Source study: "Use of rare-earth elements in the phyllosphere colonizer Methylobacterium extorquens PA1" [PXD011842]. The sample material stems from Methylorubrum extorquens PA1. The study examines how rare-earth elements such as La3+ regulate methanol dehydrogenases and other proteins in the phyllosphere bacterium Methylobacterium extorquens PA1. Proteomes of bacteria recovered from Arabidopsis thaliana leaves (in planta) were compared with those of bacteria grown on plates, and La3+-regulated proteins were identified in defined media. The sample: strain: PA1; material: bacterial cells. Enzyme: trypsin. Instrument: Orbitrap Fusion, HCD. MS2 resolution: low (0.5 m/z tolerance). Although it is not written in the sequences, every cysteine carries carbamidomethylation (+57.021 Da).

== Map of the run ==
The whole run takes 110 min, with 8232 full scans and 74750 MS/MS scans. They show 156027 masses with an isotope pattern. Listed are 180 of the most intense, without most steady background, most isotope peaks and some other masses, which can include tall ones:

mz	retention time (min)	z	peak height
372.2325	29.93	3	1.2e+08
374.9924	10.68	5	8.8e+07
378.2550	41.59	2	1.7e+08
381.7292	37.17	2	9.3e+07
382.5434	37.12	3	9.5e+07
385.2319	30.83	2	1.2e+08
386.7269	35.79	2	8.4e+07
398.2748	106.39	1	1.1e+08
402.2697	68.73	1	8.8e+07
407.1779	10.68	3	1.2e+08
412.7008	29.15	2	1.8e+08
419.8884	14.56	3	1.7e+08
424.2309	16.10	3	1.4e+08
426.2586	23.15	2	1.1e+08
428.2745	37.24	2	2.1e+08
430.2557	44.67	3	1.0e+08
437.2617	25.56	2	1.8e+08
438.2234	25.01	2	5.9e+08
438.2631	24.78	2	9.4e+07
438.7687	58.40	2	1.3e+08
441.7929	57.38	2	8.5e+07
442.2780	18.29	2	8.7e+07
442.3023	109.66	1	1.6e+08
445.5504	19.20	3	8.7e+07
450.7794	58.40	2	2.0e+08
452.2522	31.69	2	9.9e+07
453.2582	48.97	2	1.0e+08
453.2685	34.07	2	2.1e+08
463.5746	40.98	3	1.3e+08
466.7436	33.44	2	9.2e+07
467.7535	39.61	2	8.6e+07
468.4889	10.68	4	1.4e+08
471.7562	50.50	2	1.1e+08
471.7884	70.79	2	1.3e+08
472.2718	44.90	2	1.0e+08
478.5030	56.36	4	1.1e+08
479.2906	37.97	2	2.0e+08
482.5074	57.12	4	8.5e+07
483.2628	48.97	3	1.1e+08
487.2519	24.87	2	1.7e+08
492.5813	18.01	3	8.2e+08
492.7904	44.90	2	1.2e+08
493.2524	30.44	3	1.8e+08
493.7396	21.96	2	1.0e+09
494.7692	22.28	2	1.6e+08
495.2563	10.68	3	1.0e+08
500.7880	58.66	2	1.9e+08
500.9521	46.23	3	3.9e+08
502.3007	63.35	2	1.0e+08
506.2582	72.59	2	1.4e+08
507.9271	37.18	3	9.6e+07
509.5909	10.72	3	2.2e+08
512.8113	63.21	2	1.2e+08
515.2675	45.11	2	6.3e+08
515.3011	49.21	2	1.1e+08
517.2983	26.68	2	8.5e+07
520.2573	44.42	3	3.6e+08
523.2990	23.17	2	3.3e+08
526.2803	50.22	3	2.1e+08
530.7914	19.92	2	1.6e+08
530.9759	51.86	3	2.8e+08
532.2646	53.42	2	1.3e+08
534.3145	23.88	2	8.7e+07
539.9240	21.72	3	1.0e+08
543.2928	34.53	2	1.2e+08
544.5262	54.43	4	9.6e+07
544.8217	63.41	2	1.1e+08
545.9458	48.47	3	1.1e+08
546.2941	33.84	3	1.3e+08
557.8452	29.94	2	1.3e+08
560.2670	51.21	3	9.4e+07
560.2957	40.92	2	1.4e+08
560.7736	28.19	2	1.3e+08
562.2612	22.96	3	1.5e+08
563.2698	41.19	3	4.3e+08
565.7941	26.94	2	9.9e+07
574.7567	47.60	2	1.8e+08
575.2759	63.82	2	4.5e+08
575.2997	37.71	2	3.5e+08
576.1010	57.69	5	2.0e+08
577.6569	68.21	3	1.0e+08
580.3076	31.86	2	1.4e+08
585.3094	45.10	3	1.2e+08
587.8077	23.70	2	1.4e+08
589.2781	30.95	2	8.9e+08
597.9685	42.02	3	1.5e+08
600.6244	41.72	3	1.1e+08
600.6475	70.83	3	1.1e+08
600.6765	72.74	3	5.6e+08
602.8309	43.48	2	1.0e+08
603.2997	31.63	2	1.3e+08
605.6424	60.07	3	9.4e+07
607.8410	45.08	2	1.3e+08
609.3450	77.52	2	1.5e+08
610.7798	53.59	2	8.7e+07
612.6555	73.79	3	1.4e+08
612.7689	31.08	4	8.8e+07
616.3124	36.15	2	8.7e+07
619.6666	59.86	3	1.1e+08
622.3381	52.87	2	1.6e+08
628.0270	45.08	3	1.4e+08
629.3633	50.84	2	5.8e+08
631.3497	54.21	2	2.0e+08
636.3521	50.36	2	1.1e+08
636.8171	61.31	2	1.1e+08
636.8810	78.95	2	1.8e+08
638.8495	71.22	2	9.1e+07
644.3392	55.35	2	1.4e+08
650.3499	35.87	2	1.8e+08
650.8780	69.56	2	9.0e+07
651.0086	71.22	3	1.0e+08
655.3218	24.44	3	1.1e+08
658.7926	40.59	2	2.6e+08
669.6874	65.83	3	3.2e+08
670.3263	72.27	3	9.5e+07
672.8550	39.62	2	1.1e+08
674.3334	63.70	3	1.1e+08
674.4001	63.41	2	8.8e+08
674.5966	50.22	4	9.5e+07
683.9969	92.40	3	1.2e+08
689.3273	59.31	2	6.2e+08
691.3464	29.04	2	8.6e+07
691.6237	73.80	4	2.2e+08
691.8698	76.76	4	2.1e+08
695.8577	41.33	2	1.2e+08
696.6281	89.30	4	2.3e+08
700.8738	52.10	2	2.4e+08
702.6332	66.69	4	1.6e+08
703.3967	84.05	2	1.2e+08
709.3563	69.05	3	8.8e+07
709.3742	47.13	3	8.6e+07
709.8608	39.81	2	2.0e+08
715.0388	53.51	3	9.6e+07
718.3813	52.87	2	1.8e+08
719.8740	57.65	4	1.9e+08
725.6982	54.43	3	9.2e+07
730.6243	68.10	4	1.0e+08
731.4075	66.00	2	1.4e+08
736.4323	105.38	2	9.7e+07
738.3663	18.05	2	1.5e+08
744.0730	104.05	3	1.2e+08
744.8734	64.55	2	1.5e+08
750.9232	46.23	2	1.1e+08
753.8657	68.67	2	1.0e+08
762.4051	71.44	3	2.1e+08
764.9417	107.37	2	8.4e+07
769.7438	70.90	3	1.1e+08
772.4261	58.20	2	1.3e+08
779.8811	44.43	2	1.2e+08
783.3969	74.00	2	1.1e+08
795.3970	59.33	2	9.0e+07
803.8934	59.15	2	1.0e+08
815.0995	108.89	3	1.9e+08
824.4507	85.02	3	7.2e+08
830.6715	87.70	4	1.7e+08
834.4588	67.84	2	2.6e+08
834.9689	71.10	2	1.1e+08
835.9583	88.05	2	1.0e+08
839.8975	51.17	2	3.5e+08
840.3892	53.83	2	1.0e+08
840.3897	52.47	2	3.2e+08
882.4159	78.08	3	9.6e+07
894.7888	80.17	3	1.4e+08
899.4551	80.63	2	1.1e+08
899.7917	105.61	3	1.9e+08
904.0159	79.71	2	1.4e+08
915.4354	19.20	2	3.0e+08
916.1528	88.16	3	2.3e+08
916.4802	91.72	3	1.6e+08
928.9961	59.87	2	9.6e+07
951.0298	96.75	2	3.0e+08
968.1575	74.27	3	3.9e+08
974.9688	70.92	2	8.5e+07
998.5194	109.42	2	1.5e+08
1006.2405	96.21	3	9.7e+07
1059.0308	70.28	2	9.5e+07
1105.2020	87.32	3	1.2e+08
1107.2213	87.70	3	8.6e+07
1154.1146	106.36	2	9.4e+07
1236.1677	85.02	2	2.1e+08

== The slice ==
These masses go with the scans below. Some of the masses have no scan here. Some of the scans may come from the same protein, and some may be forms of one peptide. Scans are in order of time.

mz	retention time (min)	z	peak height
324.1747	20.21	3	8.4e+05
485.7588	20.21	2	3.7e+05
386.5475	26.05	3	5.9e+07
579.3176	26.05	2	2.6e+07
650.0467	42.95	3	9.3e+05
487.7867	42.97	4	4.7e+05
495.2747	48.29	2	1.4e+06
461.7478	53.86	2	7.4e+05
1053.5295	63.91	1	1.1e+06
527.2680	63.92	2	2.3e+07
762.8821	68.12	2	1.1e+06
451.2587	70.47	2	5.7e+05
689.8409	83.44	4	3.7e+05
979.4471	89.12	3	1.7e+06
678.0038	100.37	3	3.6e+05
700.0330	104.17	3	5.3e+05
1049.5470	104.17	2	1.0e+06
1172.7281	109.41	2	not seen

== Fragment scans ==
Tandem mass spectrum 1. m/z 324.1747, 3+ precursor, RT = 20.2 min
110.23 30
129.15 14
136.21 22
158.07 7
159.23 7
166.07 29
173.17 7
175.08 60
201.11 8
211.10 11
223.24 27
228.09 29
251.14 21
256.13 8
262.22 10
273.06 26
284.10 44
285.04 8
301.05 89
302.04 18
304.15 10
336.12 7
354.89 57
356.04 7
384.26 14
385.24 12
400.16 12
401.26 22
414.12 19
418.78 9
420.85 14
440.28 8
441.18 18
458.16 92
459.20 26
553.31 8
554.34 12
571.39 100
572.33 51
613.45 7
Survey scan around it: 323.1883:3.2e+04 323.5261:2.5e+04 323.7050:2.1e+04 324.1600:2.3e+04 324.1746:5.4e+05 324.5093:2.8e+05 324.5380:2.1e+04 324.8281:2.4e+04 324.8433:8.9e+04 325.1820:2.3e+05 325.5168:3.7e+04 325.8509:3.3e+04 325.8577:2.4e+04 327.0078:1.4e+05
Explained peaks: 175.08 y1 +R | 304.15 y2 +E | 401.26 y3 +P | 458.16 y4 +G | 571.39 y5 +L | 354.89 y6(2+) +H | 400.16 b3 +VYH | 158.07 y1-NH3 | 441.18 y4-NH3 | 553.31 y5-H2O | 459.20 y4 13C | 572.33 y5 13C
Interpretation: VYHLGPER
Certainty: near certain
Protein: TIGR01459 family HAD-type hydrolase (KEC54_08670, A0AAX3WJP2, Methylorubrum extorquens)

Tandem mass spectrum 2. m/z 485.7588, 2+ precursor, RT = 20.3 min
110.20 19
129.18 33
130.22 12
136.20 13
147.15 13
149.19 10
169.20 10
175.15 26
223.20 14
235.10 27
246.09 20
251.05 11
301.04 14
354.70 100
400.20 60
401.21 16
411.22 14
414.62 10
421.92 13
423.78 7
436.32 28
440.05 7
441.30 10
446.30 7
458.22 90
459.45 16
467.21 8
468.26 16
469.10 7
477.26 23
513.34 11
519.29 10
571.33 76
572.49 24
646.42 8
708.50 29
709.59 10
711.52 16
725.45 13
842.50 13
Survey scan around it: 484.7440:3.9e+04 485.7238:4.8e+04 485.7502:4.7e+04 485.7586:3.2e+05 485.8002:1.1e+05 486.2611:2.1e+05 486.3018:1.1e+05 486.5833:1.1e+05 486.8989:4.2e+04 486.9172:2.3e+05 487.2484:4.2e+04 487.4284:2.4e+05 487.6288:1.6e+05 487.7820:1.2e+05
Same neutral mass as scan 1, at another charge and at about the same time. Recurring here: that scan's b3, y1, y3, y4, y5 and y6(2+).
Explained peaks: 175.15 y1 +R | 401.21 y3 +PE | 458.22 y4 +G | 571.33 y5 +L | 708.50 y6 +H | 354.70 y6(2+) | 436.32 y7(2+) +Y | 400.20 b3 +VYH | 513.34 b4 +L | 235.10 a2 | 110.20 H immonium | 136.20 Y immonium | 572.49 y5 13C | 709.59 y6 13C
Interpretation: VYHLGPER
Certainty: near certain
Protein: TIGR01459 family HAD-type hydrolase (KEC54_08670, A0AAX3WJP2, Methylorubrum extorquens)

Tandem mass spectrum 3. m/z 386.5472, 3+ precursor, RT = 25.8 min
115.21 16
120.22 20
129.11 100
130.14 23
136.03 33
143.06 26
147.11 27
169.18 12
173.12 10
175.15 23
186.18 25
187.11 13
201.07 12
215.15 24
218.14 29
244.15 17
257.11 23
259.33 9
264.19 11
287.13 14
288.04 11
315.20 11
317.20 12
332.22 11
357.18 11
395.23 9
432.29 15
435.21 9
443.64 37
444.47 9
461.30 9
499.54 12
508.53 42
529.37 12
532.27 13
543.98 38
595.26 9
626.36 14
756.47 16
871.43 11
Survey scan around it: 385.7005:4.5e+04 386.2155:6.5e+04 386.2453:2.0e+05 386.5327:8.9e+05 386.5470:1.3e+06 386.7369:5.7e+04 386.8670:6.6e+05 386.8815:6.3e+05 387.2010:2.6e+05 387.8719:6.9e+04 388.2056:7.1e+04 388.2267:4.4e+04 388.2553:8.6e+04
Explained peaks: 147.11 y1 +K | 332.22 y3 +GQ | 461.30 y4 +E | 532.27 y5 +A | 543.98 y10(2+) | 129.11 b2 +AG | 626.36 b6 | 315.20 y3-NH3 | 257.11 b5(2+) or y2-H2O
Interpretation: AGLRDLAEGQK
Certainty: very likely
Protein: Cold-shock DNA-binding domain protein (TK0001_4950, A0A2N9AW19, Methylorubrum extorquens)

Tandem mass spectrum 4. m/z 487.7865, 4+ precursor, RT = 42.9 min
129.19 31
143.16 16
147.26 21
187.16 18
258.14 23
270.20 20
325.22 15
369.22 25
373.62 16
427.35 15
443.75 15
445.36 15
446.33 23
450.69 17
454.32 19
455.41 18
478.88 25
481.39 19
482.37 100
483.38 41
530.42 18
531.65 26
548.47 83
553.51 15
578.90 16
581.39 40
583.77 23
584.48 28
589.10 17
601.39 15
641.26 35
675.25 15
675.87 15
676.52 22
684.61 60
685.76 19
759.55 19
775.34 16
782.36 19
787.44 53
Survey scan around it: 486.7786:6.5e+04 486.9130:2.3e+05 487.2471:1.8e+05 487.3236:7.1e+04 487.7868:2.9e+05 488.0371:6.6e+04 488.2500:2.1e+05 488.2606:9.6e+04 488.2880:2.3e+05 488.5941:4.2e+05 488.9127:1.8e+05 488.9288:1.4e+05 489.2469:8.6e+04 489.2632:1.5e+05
Explained peaks: 548.47 y9(2+) | 583.77 y10(2+) +A | 641.26 y11(2+) +N | 684.61 y12(2+) +S | 369.22 b3 +RVI | 482.37 b4 +L | 581.39 b5 +V | 427.35 b8(2+) +SNA | 759.55 b13(2+) | 258.14 y2-NH3 | 454.32 a4 | 483.38 b4 13C
Interpretation: RVILVSNAPRPWQGVQK
Certainty: near certain
Protein: TIGR01459 family HAD-type hydrolase (KEC54_08670, A0AAX3WJP2, Methylorubrum extorquens)

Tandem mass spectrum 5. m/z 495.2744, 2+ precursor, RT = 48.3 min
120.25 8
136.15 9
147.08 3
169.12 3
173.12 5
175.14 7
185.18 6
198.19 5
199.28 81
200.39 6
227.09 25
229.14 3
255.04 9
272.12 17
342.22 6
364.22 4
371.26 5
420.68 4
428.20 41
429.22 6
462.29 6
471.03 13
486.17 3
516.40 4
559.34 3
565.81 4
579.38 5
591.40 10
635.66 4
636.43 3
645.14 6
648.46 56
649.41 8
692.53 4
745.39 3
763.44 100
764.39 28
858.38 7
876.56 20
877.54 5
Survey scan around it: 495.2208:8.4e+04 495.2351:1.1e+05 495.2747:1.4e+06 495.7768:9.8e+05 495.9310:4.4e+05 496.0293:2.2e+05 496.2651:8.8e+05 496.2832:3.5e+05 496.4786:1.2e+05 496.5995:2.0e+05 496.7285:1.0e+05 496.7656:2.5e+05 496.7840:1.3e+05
Explained peaks: 175.14 y1 +R | 272.12 y2 +P | 371.26 y3 +V | 428.20 y4 +G | 591.40 y5 +Y | 648.46 y6 +G | 763.44 y7 +D | 876.56 y8 +L | 227.09 b2 +IL | 342.22 b3 +D | 255.04 y2-NH3 | 745.39 y7-H2O | 858.38 y8-H2O | 199.28 a2 | 136.15 Y immonium | 429.22 y4 13C | 649.41 y6 13C | 764.39 y7 13C | 877.54 y8 13C
Interpretation: ILDGYGVPR
Certainty: near certain
Protein: TIGR01459 family HAD-type hydrolase (KEC54_08670, A0AAX3WJP2, Methylorubrum extorquens)

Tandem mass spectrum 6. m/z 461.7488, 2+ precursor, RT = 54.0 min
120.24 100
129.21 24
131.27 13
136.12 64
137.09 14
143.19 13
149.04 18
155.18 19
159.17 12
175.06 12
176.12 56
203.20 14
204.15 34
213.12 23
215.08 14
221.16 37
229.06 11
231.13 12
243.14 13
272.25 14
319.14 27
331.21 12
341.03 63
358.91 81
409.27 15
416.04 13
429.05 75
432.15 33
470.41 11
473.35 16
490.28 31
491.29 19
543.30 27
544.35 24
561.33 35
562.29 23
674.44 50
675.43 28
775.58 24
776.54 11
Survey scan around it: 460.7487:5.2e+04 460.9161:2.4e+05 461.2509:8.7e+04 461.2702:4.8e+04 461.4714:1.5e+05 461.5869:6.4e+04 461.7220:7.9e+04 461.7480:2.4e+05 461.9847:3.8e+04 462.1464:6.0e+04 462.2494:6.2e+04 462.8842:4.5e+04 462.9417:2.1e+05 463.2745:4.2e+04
Explained peaks: 204.15 y2 +GK | 319.14 y3 +D | 432.15 y4 +I | 561.33 y5 +E | 674.44 y6 +L | 775.58 y7 +T | 129.21 y1-H2O | 543.30 y5-H2O | 231.13 b2-H2O | 473.35 b4-H2O | 221.16 a2 | 675.43 y6 13C | 776.54 y7 13C
Interpretation: FTLEIDGK
Certainty: near certain
Protein: Glutamine amidotransferase (BK022_18205, Q8RPA2, Methylorubrum extorquens)

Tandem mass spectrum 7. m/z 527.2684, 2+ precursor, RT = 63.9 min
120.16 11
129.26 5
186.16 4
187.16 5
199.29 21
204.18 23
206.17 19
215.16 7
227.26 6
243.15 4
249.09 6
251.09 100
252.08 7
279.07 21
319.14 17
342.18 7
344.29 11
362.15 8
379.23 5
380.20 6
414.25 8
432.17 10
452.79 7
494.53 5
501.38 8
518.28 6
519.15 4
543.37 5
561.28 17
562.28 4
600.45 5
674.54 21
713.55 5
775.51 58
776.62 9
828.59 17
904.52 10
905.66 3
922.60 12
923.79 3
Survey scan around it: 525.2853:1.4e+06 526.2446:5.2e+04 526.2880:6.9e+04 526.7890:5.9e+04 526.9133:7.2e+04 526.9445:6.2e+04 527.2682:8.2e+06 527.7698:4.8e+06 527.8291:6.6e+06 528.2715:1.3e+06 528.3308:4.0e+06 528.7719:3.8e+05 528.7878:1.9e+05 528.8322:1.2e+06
Compared with scan 6, the neutral mass is about 131.04 Da heavier. The peaks in common include scan 6's y2, y3, y4, y5, y6 and y7.
Explained peaks: 204.18 y2 +GK | 319.14 y3 +D | 432.17 y4 +I | 561.28 y5 +E | 674.54 y6 +L | 775.51 y7 +T | 922.60 y8 +F | 279.07 b2 +MF | 380.20 b3 +T | 129.26 y1-H2O | 186.16 y2-H2O | 187.16 y2-NH3 | 414.25 y4-H2O | 543.37 y5-H2O | 904.52 y8-H2O | 362.15 b3-H2O | 251.09 a2 | 518.28 p-H2O(2+) | 120.16 F immonium | 562.28 y5 13C | 776.62 y7 13C | 905.66 y8-H2O 13C | 923.79 y8 13C
Interpretation: MFTLEIDGK
Certainty: near certain
Protein: Glutamine amidotransferase (BK022_18205, Q8RPA2, Methylorubrum extorquens)

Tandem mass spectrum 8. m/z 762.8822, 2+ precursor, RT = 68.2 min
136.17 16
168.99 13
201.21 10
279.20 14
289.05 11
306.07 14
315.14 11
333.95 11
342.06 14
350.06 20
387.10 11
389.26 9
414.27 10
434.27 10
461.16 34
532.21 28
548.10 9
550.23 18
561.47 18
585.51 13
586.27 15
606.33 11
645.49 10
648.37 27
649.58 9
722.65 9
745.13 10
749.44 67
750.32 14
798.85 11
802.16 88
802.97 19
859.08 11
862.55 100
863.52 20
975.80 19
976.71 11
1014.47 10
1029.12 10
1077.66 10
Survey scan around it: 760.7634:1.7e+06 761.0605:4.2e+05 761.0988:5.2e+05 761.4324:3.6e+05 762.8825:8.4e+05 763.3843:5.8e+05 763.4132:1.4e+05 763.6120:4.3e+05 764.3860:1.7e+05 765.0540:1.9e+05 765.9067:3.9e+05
Explained peaks: 389.26 y3 +LTR | 561.47 y5 +GD | 648.37 y6 +S | 749.44 y7 +T | 862.55 y8 +L | 201.21 b2 +EA | 550.23 b5 +YDA | 461.16 b4-H2O | 532.21 b5-H2O | 645.49 b6-H2O | 136.17 Y immonium | 750.32 y7 13C | 863.52 y8 13C
Interpretation: EAYDAILTSGDLTR
Certainty: near certain
Protein: TIGR01459 family HAD-type hydrolase (KEC54_08670, A0AAX3WJP2, Methylorubrum extorquens)

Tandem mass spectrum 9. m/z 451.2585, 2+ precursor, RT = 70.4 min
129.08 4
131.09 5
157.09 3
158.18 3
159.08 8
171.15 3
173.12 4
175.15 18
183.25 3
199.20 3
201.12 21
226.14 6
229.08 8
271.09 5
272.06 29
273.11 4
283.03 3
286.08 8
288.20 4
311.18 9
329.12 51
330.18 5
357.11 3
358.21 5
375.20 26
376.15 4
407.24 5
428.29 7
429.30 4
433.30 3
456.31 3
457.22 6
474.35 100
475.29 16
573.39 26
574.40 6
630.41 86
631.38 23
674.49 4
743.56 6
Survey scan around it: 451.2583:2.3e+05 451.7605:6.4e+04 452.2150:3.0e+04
Explained peaks: 175.15 y1 +R | 288.20 y2 +I | 474.35 y4 +DA | 630.41 y6 +VG | 201.12 b2 +TV | 272.06 b3 +A | 428.29 b5 +VG | 157.09 y1-H2O | 158.18 y1-NH3 | 456.31 y4-H2O | 457.22 y4-NH3 | 183.25 b2-H2O | 173.12 a2 | 475.29 y4 13C | 631.38 y6 13C
Interpretation: TVAVGDAIR
Certainty: toss-up
Alternative assignments: TVAGVDAIR, toss-up
Protein: TIGR01459 family HAD-type hydrolase (KEC54_08670, A0AAX3WJP2, Methylorubrum extorquens), if the peptide is right

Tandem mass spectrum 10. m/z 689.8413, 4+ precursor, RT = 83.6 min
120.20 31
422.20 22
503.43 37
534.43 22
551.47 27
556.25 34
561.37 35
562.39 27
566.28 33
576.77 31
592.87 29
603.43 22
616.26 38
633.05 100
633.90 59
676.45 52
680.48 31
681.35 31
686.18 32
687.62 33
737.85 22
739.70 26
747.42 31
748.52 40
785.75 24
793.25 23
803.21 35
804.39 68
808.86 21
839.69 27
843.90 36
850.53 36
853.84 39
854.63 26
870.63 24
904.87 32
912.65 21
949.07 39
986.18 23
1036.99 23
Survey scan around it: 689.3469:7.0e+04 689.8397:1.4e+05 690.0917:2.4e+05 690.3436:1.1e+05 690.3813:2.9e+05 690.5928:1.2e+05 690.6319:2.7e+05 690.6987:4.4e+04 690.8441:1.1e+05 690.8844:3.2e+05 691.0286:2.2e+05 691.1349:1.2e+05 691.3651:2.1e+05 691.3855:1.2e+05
Explained peaks: 561.37 y4 | 676.45 y5 +D | 747.42 y6 +A | 904.87 y16(2+) | 603.43 y16(3+) | 422.20 b4 | 551.47 b5 +E | 680.48 b6 +E | 850.53 b8 +LG | 949.07 b18(2+) | 633.05 b18(3+)
Interpretation: [Carbamyl]-GIHAEELGVTAEHHSLGDIADWLSR
Certainty: toss-up
Protein: TIGR01459 family HAD-type hydrolase (KEC54_08670, A0AAX3WJP2, Methylorubrum extorquens), if the peptide is right

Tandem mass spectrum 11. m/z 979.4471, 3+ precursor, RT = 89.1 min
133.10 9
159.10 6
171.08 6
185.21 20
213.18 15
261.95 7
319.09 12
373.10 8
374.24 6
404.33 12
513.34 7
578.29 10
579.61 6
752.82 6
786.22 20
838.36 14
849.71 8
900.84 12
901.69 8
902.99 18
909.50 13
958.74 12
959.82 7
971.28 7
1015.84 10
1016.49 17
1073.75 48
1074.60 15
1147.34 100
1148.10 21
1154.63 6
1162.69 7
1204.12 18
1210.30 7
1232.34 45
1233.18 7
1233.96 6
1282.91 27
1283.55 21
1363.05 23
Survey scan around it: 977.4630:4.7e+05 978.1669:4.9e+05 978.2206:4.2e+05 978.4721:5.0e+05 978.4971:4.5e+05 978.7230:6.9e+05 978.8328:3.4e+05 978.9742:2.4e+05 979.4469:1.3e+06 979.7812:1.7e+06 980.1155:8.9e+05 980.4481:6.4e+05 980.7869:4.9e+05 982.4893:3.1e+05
Explained peaks: 261.95 y4(2+) | 1154.63 y9 | 578.29 y9(2+) | 786.22 y13(2+) | 900.84 y15(2+) +TE | 958.74 y16(2+) +D | 1015.84 y17(2+) +D | 1073.75 y18(2+) +D | 1147.34 y19(2+) +F | 1232.34 y21(2+) +GL | 1282.91 y22(2+) +T | 1363.05 y23(2+) +C | 213.18 b2 +IV | 373.10 b3 +C | 902.99 y23-H2O(3+) | 513.34 b5-H2O | 185.21 a2
Interpretation: IVCTGLFDDDTETAEDYREALAEFR
Certainty: very likely
Protein: a variant or close relative of TIGR01459 family HAD-type hydrolase (KEC54_08670, A0AAX3WJP2, Methylorubrum extorquens)

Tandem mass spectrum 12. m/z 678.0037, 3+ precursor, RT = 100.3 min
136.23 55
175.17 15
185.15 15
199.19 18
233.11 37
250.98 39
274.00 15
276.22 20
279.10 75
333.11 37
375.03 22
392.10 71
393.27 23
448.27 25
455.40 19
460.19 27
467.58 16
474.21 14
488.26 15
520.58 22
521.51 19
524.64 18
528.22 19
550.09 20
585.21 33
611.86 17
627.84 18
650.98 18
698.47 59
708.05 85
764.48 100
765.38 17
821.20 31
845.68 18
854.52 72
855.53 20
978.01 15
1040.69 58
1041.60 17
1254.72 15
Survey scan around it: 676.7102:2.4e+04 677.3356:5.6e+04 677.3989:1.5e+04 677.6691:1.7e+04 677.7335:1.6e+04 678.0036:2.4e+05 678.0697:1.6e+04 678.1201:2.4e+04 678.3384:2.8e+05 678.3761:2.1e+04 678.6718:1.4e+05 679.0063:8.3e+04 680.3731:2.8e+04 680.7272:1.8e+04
Explained peaks: 175.17 y1 +R | 276.22 y2 +T | 333.11 y3 +G | 448.27 y4 +D | 585.21 y5 +H | 698.47 y6 +L | 854.52 y8 +GV | 1040.69 y9 +W | 520.58 y9(2+) | 1254.72 y11 +DV | 627.84 y11(2+) | 708.05 y12(2+) +C | 764.48 y13(2+) +L | 821.20 y14(2+) +I | 279.10 b2 +YD | 392.10 b3 +L | 250.98 a2 | 136.23 Y immonium | 393.27 b3 13C | 855.53 y8 13C | 1041.60 y9 13C
Interpretation: YDLILCDVWGVLHDGTR
Certainty: near certain
Protein: TIGR01459 family HAD-type hydrolase (KEC54_08670, A0AAX3WJP2, Methylorubrum extorquens)

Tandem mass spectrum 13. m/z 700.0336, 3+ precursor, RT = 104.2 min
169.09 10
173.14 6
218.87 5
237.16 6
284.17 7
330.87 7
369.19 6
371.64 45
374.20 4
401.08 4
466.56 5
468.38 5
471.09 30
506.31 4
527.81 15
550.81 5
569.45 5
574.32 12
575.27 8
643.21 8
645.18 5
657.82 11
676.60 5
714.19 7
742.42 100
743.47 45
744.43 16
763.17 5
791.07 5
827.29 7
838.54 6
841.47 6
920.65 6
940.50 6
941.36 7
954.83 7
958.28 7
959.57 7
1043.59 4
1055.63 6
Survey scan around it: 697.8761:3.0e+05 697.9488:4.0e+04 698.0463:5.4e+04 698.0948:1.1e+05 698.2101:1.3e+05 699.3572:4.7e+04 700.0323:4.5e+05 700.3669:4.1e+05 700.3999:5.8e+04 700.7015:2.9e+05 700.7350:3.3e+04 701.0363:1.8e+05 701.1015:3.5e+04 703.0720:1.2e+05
Explained peaks: 374.20 y3 +AQR | 574.32 y5 +AE | 742.42 y7 +PA | 371.64 y7(2+) | 841.47 y8 +V | 1055.63 y10 +TL | 527.81 y10(2+) | 284.17 b3 +DAP | 1043.59 b10 | 763.17 b15(2+) | 169.09 b2-H2O | 743.47 y7 13C
Interpretation: DAPVFDGLDLTLVPAAEAQR
Certainty: very likely
Protein: TIGR01459 family HAD-type hydrolase (KEC54_08670, A0AAX3WJP2, Methylorubrum extorquens)

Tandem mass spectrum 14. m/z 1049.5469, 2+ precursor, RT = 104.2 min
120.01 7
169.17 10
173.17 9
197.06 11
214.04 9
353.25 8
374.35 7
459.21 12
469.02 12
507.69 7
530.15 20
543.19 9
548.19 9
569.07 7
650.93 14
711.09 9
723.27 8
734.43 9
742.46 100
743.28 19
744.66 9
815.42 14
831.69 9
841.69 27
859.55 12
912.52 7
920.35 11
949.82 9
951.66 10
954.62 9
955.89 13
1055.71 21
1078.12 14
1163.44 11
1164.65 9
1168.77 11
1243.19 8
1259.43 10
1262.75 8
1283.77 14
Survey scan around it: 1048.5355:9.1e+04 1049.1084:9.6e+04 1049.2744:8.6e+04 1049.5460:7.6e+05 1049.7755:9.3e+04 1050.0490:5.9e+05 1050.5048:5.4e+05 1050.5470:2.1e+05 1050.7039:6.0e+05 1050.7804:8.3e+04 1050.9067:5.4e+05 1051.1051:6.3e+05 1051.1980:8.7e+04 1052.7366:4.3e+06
Same neutral mass as scan 13, at another charge and at about the same time. The peaks in common include scan 13's y3, y7, y8 and y10.
Explained peaks: 374.35 y3 +AQR | 742.46 y7 | 841.69 y8 +V | 954.62 y9 +L | 1055.71 y10 +T | 1168.77 y11 +L | 1283.77 y12 +D | 815.42 b8 | 169.17 b2-H2O | 912.52 b9-H2O | 120.01 F immonium | 743.28 y7 13C
Interpretation: DAPVFDGLDLTLVPAAEAQR
Certainty: very likely
Protein: TIGR01459 family HAD-type hydrolase (KEC54_08670, A0AAX3WJP2, Methylorubrum extorquens)

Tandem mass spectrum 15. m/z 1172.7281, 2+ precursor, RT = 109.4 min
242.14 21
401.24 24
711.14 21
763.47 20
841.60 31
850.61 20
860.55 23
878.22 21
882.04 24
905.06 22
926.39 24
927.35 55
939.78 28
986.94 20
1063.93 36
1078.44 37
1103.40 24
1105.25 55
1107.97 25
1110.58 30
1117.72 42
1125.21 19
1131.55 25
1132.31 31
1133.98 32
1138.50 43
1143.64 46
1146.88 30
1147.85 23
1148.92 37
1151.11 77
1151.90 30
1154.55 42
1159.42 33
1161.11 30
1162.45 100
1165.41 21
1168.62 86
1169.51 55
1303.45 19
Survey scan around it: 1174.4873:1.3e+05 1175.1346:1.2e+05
Explained peaks: -
Interpretation: unassigned

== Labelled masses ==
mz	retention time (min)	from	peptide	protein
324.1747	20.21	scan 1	VYHLGPER	TIGR01459 family HAD-type hydrolase (A0AAX3WJP2)
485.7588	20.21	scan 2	VYHLGPER	TIGR01459 family HAD-type hydrolase (A0AAX3WJP2)
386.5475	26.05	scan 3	AGLRDLAEGQK	Cold-shock DNA-binding domain protein (A0A2N9AW19)
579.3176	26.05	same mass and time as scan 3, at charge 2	AGLRDLAEGQK	Cold-shock DNA-binding domain protein (A0A2N9AW19)
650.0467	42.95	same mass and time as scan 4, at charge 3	RVILVSNAPRPWQGVQK	TIGR01459 family HAD-type hydrolase (A0AAX3WJP2)
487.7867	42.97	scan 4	RVILVSNAPRPWQGVQK	TIGR01459 family HAD-type hydrolase (A0AAX3WJP2)
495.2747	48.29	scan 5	ILDGYGVPR	TIGR01459 family HAD-type hydrolase (A0AAX3WJP2)
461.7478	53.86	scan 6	FTLEIDGK	Glutamine amidotransferase (Q8RPA2)
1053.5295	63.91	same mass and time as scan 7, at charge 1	MFTLEIDGK	Glutamine amidotransferase (Q8RPA2)
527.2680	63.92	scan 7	MFTLEIDGK	Glutamine amidotransferase (Q8RPA2)
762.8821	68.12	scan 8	EAYDAILTSGDLTR	TIGR01459 family HAD-type hydrolase (A0AAX3WJP2)
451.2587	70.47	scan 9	TVAVGDAIR (only a guess)	TIGR01459 family HAD-type hydrolase (A0AAX3WJP2), if the peptide is right
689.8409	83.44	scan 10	[Carbamyl]-GIHAEELGVTAEHHSLGDIADWLSR (uncertain)	TIGR01459 family HAD-type hydrolase (A0AAX3WJP2), if the peptide is right
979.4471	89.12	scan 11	IVCTGLFDDDTETAEDYREALAEFR	a variant or close relative of TIGR01459 family HAD-type hydrolase (A0AAX3WJP2)
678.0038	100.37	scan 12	YDLILCDVWGVLHDGTR	TIGR01459 family HAD-type hydrolase (A0AAX3WJP2)
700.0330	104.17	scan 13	DAPVFDGLDLTLVPAAEAQR	TIGR01459 family HAD-type hydrolase (A0AAX3WJP2)
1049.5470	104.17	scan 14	DAPVFDGLDLTLVPAAEAQR	TIGR01459 family HAD-type hydrolase (A0AAX3WJP2)
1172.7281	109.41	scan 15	not assigned	-

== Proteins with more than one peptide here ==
- Scans 1, 2, 4, 5, 8, 11, 12, 13 and 14: 7 peptides of TIGR01459 family HAD-type hydrolase (KEC54_08670, A0AAX3WJP2, Methylorubrum extorquens) or of its close relatives. Scans 9 and 10 may belong here too.
- Scans 6 and 7: 2 peptides of Glutamine amidotransferase (BK022_18205, Q8RPA2, Methylorubrum extorquens). These scans cover residues 1-9 of its 115 residues.